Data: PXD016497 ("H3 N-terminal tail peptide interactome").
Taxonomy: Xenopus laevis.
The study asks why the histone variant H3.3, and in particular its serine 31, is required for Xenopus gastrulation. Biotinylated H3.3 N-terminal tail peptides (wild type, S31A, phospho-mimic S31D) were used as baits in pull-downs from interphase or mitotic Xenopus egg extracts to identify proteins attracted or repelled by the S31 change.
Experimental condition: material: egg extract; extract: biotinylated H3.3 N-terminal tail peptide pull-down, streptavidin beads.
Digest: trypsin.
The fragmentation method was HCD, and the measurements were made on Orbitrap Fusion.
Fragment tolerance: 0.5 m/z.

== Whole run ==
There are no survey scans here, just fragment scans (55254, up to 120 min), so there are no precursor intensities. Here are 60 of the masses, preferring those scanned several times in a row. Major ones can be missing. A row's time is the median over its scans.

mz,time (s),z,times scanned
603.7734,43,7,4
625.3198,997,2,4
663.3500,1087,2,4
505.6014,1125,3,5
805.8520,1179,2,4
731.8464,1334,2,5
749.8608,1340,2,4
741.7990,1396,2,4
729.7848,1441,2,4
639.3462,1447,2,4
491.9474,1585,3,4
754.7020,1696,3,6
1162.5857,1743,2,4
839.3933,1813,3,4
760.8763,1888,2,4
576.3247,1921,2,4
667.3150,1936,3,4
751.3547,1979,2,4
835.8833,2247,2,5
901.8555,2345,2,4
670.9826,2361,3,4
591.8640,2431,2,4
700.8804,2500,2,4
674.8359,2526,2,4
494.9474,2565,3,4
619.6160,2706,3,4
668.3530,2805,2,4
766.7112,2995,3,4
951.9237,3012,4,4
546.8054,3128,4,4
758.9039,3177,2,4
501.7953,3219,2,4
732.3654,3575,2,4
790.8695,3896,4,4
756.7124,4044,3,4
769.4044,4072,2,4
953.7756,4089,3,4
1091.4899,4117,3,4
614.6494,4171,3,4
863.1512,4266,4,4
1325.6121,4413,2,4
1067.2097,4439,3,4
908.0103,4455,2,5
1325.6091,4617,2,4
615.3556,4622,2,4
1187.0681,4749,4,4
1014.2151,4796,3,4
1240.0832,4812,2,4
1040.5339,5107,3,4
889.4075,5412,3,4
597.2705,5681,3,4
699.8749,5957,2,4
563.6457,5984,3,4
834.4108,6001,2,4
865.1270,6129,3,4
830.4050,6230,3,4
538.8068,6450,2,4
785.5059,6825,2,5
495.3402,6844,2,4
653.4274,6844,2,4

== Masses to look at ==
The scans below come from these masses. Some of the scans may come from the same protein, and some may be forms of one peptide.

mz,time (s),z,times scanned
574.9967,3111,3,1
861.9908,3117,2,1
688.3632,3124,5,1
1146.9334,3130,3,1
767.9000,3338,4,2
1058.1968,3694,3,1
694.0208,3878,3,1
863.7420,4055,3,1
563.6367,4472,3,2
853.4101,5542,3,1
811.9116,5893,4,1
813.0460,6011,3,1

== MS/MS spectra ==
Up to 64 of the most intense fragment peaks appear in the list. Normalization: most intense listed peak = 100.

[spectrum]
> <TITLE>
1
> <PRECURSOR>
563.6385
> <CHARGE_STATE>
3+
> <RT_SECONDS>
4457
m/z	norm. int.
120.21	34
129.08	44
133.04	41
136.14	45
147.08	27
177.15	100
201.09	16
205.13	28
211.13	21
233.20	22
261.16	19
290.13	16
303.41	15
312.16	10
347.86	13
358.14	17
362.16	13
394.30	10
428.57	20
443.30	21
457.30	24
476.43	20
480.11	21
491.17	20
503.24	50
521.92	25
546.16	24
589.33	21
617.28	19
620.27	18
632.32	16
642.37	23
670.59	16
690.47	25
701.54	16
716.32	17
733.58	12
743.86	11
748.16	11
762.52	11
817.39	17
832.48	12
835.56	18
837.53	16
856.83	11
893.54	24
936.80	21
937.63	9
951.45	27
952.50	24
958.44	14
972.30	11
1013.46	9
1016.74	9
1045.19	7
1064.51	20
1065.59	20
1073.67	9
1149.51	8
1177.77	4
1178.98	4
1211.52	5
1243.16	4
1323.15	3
Fragment annotation: 147.08 = y1 | 362.16 = y3 | 690.47 = y7 | 837.53 = y8 | 951.45 = y9 | 476.43 = y9++ | 1064.51 = y10 | 1177.77 = y11 | 589.33 = y11++ | 205.13 = b2 | 129.08 = y1-H2O | 177.15 = a2 | 120.21 = imm(F) | 136.14 = imm(Y)
Peptide candidates:
1) GFGSYLLNFASVASKK: firm

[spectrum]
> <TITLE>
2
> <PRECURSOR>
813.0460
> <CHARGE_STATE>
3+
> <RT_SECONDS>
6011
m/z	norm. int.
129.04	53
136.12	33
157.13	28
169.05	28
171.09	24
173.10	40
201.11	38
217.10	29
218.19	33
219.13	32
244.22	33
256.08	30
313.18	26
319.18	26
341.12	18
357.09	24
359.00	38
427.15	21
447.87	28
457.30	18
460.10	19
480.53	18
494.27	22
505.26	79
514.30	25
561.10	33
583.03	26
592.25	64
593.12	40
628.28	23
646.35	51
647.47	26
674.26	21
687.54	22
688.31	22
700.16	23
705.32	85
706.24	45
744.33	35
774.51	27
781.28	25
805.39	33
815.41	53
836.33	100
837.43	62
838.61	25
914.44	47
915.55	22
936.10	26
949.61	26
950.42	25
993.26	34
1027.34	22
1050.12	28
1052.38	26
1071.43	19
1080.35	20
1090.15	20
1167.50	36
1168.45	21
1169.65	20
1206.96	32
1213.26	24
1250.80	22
Fragment annotation: 218.19 = y2 | 319.18 = y3 | 505.26 = y5 | 592.25 = y6 | 705.32 = y7 | 836.33 = y8 | 949.61 = y9 | 1052.38 = y10 | 1167.50 = y11 | 201.11 = b2 | 460.10 = b5 | 744.33 = b8 | 815.41 = b9 | 914.44 = b10 | 514.30 = b11++ | 129.04 = y1-H2O | 688.31 = y7-NH3 | 173.10 = a2 | 706.24 = y7 isotope | 837.43 = y8 isotope | 915.55 = b10 isotope | 1168.45 = y11 isotope
Peptide candidates:
1) AEGSDVANAVLDGADCIMLSGETAK: firm

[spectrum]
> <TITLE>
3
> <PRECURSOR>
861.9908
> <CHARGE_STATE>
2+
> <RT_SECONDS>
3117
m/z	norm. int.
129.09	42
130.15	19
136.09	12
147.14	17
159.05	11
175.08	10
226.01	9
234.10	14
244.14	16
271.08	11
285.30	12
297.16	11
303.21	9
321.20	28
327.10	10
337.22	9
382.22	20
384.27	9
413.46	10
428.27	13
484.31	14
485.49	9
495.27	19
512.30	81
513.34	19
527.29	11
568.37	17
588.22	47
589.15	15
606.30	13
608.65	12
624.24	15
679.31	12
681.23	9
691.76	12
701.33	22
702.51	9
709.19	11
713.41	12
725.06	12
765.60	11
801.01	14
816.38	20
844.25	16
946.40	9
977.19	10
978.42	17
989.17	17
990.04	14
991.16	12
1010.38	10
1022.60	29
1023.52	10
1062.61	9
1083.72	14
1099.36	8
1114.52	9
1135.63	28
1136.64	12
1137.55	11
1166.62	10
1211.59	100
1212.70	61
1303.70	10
Fragment annotation: 147.14 = y1 | 234.10 = y2 | 321.20 = y3 | 588.22 = y6 | 701.33 = y7 | 816.38 = y8 | 1114.52 = y12 | 1211.59 = y13 | 606.30 = y13++ | 285.30 = b3 | 512.30 = b5 | 1022.60 = b11 | 1135.63 = b12 | 1303.70 = b14 | 129.09 = y1-H2O | 382.22 = b4-NH3 | 495.27 = b5-NH3 | 484.31 = a5 | 513.34 = b5 isotope | 589.15 = y6 isotope | 702.51 = y7 isotope | 1023.52 = b11 isotope | 1136.64 = b12 isotope | 1212.70 = y13 isotope
Peptide candidates:
1) KGVNLPGAAVDLPAVSSK: firm

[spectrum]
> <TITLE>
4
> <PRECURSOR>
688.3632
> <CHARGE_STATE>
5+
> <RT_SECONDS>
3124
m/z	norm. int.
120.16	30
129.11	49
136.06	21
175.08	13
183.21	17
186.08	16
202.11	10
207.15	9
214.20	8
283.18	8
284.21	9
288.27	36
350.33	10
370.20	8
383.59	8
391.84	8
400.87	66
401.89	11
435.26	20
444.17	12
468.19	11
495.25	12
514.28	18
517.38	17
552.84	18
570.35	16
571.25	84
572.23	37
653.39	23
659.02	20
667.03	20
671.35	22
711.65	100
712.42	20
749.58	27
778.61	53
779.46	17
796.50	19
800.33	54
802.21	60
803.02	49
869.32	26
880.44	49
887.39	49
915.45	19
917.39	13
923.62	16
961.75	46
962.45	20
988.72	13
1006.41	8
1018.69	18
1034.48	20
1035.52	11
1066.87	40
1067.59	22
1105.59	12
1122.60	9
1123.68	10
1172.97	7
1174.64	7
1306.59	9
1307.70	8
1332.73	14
Fragment annotation: 175.08 = y1 | 288.27 = y2 | 514.28 = y4 | 571.25 = y5 | 350.33 = y6++ | 915.45 = y8 | 961.75 = y17++ | 1066.87 = y19++ | 711.65 = y19+++ | 1123.68 = y20++ | 749.58 = y20+++ | 778.61 = y21+++ | 802.21 = y22+++ | 214.20 = b2 | 370.20 = b3 | 570.35 = b5 | 671.35 = b6 | 800.33 = b7 | 887.39 = b8 | 444.17 = b8++ | 1034.48 = b9 | 1105.59 = b10 | 1306.59 = b12 | 653.39 = b6-H2O | 869.32 = b8-H2O | 1174.64 = b11-H2O | 186.08 = a2 | 1006.41 = a9 | 400.87 = b7++ or y7++ | 880.44 = y24+++ or b24+++ | 120.16 = imm(F) | 136.06 = imm(Y) | 572.23 = y5 isotope | 1307.70 = b12 isotope
Peptide candidates:
1) NVREATESFASNPIHYRPVAVALDTKGPEIR: firm

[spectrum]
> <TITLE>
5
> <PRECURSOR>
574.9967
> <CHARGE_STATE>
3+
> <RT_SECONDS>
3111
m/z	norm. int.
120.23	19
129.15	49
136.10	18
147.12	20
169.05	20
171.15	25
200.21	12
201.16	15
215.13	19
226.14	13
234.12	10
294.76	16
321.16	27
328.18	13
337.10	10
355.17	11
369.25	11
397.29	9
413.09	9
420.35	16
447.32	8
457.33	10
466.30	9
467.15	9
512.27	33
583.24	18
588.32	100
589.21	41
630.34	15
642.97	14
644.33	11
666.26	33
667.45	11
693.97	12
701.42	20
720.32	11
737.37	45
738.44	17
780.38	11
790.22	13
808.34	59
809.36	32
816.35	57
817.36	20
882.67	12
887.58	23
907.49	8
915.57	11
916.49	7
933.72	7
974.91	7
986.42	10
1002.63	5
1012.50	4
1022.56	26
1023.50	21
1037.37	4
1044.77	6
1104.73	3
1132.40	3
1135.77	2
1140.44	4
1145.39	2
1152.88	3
Same neutral mass as scan 3, in a different charge state and at about the same time. The peaks in common include scan 3's b11, b12, y1, y2, y3, y6, y7 and y8.
Fragment annotation: 147.12 = y1 | 234.12 = y2 | 321.16 = y3 | 420.35 = y4 | 588.32 = y6 | 294.76 = y6++ | 701.42 = y7 | 816.35 = y8 | 915.57 = y9 | 986.42 = y10 | 200.21 = b4++ | 512.27 = b5 | 666.26 = b7 | 737.37 = b8 | 369.25 = b8++ | 808.34 = b9 | 907.49 = b10 | 1022.56 = b11 | 1135.77 = b12 | 129.15 = y1-H2O | 169.05 = b2-NH3 | 720.32 = y15++ or b8-NH3 | 589.21 = y6 isotope | 667.45 = b7 isotope | 738.44 = b8 isotope | 809.36 = b9 isotope | 817.36 = y8 isotope | 916.49 = y9 isotope | 1023.50 = b11 isotope
Peptide candidates:
1) KGVNLPGAAVDLPAVSSK: firm

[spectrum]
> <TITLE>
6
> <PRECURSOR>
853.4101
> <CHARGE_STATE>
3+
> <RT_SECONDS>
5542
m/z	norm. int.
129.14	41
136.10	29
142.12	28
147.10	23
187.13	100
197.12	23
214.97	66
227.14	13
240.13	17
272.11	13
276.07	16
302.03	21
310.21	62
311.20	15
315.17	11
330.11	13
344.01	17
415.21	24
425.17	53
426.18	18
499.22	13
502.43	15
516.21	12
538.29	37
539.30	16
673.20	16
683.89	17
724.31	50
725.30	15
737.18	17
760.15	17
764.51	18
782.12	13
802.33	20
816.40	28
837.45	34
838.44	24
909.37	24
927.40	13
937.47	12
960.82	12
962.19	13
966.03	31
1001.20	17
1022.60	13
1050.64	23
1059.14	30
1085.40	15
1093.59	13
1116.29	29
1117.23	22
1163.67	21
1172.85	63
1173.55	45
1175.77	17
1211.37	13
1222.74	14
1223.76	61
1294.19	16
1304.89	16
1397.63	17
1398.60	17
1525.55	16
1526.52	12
Fragment annotation: 147.10 = y1 | 310.21 = y2 | 425.17 = y3 | 538.29 = y4 | 724.31 = y5 | 837.45 = y6 | 1050.64 = y8 | 1397.63 = y11 | 1001.20 = y16++ | 1172.85 = y19++ | 782.12 = y19+++ | 315.17 = b6++ | 129.14 = y1-H2O | 1163.67 = y19-H2O++ | 197.12 = b2-H2O | 187.13 = a2 | 415.21 = a4 | 1116.29 = y18++ or b19-H2O++ | 136.10 = imm(Y) | 426.18 = y3 isotope | 539.30 = y4 isotope | 725.30 = y5 isotope | 1398.60 = y11 isotope
Peptide candidates:
1) ITLDDAFQEKCDENVLWLDYK: firm

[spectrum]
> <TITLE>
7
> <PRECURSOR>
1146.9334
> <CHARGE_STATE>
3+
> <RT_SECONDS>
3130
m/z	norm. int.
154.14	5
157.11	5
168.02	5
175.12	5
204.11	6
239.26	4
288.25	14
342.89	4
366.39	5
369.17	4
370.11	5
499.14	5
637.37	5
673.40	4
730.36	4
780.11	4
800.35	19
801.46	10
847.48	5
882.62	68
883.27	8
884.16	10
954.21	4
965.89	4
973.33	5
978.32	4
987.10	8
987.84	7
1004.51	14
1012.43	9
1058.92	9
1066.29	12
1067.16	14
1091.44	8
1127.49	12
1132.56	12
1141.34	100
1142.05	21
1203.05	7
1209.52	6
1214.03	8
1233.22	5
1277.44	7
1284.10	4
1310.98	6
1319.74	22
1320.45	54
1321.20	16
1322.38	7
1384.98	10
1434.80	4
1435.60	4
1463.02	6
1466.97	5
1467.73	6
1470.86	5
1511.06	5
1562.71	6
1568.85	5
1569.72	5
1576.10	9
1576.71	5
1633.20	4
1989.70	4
Fragment annotation: nothing assigned
Peptide candidates: unknown

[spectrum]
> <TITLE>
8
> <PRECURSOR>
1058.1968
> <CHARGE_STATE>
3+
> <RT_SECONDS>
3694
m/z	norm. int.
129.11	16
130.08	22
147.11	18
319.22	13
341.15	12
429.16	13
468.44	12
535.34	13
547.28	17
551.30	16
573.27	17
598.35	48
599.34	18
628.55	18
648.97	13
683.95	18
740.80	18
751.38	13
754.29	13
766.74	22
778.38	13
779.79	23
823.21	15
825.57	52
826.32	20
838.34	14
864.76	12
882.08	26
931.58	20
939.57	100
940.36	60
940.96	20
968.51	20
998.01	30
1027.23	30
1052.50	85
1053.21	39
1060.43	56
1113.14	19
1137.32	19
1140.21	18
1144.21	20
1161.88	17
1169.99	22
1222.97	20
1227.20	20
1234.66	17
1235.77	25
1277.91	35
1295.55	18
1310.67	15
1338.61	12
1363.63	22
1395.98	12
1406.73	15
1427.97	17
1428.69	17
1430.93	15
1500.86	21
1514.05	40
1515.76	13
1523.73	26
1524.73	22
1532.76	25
Against scan 2, this peptide measures about 735.45 Da heavier. Shared peaks include scan 2's y3 and y10. Moved by the same mass, divided by the ion's charge: that scan's b11++ to 882.08 (b17++ here).
Fragment annotation: 147.11 = y1 | 319.22 = y3 | 1052.50 = y10 | 1295.55 = y13 | 1523.73 = y15 | 1395.98 = y28++ | 598.35 = b11++ | 825.57 = b16++ | 882.08 = b17++ | 939.57 = b18++ | 1234.66 = b24++ | 1363.63 = b27++ | 1427.97 = b28++ | 1514.05 = b30++ | 129.11 = y1-H2O | 130.08 = y1-NH3 | 1532.76 = b15-H2O | 1524.73 = y15 isotope
Peptide candidates:
1) KPRPTRAEGSDVANAVLDGADCIMLSGETAK: good

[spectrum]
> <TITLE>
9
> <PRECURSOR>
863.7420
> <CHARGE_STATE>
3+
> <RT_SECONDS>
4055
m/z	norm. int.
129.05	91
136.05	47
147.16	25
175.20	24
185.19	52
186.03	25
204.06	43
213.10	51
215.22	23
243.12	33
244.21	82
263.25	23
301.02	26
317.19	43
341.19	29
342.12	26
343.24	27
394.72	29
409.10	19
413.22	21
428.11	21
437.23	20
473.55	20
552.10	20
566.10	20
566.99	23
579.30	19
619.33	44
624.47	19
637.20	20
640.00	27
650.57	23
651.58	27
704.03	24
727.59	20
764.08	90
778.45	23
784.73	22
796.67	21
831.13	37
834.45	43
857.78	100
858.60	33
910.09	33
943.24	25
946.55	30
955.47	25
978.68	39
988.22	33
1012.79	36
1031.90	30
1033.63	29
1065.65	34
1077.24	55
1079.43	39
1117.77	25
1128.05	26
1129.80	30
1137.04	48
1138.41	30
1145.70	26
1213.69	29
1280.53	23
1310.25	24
Fragment annotation: 147.16 = y1 | 204.06 = y2 | 317.19 = y3 | 1012.79 = y18++ | 1077.24 = y19++ | 1145.70 = y20++ | 764.08 = y20+++ | 437.23 = b4 | 637.20 = b6 | 1138.41 = b10 | 978.68 = b17++ | 1079.43 = b19++ | 1137.04 = b20++ | 129.05 = y1-H2O | 1128.05 = b20-H2O++ | 409.10 = a4 | 566.10 = b5 or y15+++ | 619.33 = y11++ or b11++ | 857.78 = p-H2O+++
Peptide candidates:
1) EAVHEAWAEDVDSRVNFAMDIGK: firm

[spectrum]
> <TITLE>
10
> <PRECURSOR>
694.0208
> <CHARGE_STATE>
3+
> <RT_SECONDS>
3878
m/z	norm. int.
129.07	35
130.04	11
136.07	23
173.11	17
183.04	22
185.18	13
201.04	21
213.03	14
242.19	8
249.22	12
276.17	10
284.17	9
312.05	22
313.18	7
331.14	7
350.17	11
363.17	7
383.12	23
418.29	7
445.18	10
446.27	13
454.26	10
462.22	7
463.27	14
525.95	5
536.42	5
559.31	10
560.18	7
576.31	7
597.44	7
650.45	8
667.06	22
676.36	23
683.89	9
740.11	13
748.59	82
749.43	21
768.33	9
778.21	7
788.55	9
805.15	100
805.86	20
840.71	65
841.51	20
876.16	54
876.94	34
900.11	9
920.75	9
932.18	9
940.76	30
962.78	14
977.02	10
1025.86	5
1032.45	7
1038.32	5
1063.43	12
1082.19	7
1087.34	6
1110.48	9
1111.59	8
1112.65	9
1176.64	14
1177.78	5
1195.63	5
Fragment annotation: 962.78 = y7 | 667.06 = y10++ | 445.18 = y10+++ | 805.15 = y12++ | 840.71 = y13++ | 876.16 = y14++ | 940.76 = y15++ | 748.59 = b7 or y11++ | 136.07 = imm(Y)
Peptide candidates:
1) EAEAAIYNQQLFEELRR: good

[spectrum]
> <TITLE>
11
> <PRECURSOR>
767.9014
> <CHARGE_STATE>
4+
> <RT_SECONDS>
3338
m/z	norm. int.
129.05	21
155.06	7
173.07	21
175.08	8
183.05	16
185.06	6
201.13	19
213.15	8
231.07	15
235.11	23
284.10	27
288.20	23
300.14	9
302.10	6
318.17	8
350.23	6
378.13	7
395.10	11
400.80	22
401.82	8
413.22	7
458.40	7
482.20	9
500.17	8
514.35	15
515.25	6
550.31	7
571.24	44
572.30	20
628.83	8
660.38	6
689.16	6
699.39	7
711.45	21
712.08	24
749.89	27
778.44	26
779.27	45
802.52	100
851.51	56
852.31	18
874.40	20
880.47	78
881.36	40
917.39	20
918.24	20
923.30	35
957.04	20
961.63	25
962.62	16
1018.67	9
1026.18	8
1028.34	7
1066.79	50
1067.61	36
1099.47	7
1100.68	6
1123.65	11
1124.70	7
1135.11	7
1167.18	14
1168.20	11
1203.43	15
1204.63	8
Compared with scan 4, this peptide measures about 369.20 Da lighter. Shared peaks include that scan's y4, y5, y6++, y17++, y19++, y19+++, y20++ and y21+++. Moved by the same mass: that scan's b5 to 201.13 (b2 here), b6 to 302.10 (b3 here).
Fragment annotation: 175.08 = y1 | 288.20 = y2 | 514.35 = y4 | 571.24 = y5 | 699.39 = y6 | 350.23 = y6++ | 400.80 = y7++ | 458.40 = y8++ | 1099.47 = y10 | 550.31 = y10++ | 961.63 = y17++ | 1066.79 = y19++ | 711.45 = y19+++ | 1123.65 = y20++ | 1167.18 = y21++ | 778.44 = y21+++ | 880.47 = y24+++ | 923.30 = y25+++ | 957.04 = y26+++ | 201.13 = b2 | 302.10 = b3 | 802.52 = b14++ | 1135.11 = b21++ | 183.05 = b2-H2O | 284.10 = b3-H2O | 413.22 = b4-H2O | 500.17 = b5-H2O | 173.07 = a2 | 515.25 = y4 isotope | 572.30 = y5 isotope
Peptide candidates:
1) EATESFASNPIHYRPVAVALDTKGPEIR: firm

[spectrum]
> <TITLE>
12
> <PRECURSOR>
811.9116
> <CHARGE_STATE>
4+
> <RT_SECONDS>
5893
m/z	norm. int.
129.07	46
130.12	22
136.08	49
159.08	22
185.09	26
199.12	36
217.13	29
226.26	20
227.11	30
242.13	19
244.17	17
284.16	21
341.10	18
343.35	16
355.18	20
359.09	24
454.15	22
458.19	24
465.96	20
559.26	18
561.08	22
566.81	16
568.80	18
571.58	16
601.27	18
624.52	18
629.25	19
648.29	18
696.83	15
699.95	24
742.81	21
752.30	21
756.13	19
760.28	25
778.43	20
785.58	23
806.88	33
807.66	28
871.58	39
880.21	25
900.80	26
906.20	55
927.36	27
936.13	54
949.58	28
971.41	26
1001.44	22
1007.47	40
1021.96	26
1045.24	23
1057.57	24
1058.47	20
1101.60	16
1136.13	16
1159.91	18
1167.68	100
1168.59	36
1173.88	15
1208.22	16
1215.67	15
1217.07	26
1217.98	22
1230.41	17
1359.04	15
Fragment annotation: 806.88 = y14++ | 871.58 = y15++ | 936.13 = y16++ | 624.52 = y16+++ | 1057.57 = y18++ | 1167.68 = y20++ | 1217.07 = y21++ | 1359.04 = y23++ | 906.20 = y23+++ | 217.13 = b2 | 359.09 = b4 | 458.19 = b5 | 752.30 = b14++ | 1208.22 = y21-H2O++ | 199.12 = b2-H2O | 341.10 = b4-H2O | 136.08 = imm(Y) | 159.08 = imm(W)
Peptide candidates:
1) SEAAVAPWVGYNEEETIQQQILALSADRR: good

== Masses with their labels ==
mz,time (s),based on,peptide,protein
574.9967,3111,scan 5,KGVNLPGAAVDLPAVSSK,pkm
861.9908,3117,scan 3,KGVNLPGAAVDLPAVSSK,pkm
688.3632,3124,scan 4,NVREATESFASNPIHYRPVAVALDTKGPEIR,a variant or close relative of pkm
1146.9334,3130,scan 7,unknown,-
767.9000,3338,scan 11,EATESFASNPIHYRPVAVALDTKGPEIR,a variant or close relative of pkm
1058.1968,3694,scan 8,KPRPTRAEGSDVANAVLDGADCIMLSGETAK,pkm
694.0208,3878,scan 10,EAEAAIYNQQLFEELRR,a variant or close relative of pkm
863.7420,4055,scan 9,EAVHEAWAEDVDSRVNFAMDIGK,pkm
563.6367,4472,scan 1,GFGSYLLNFASVASKK,syap1.S
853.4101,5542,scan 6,ITLDDAFQEKCDENVLWLDYK,a variant or close relative of pkm
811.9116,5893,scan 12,SEAAVAPWVGYNEEETIQQQILALSADRR,syap1.S
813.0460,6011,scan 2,AEGSDVANAVLDGADCIMLSGETAK,pkm

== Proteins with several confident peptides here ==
- Scans 1 and 12: 2 peptides of Synapse-associated protein 1 (syap1.S, Q7ZYD8). These scans cover residues 69-84 and 133-161 of its 364 residues.
- Scans 2, 3, 4, 5, 6, 8, 9, 10 and 11: 8 peptides of Pyruvate kinase PKM (pkm, Q92122) or of its close relatives.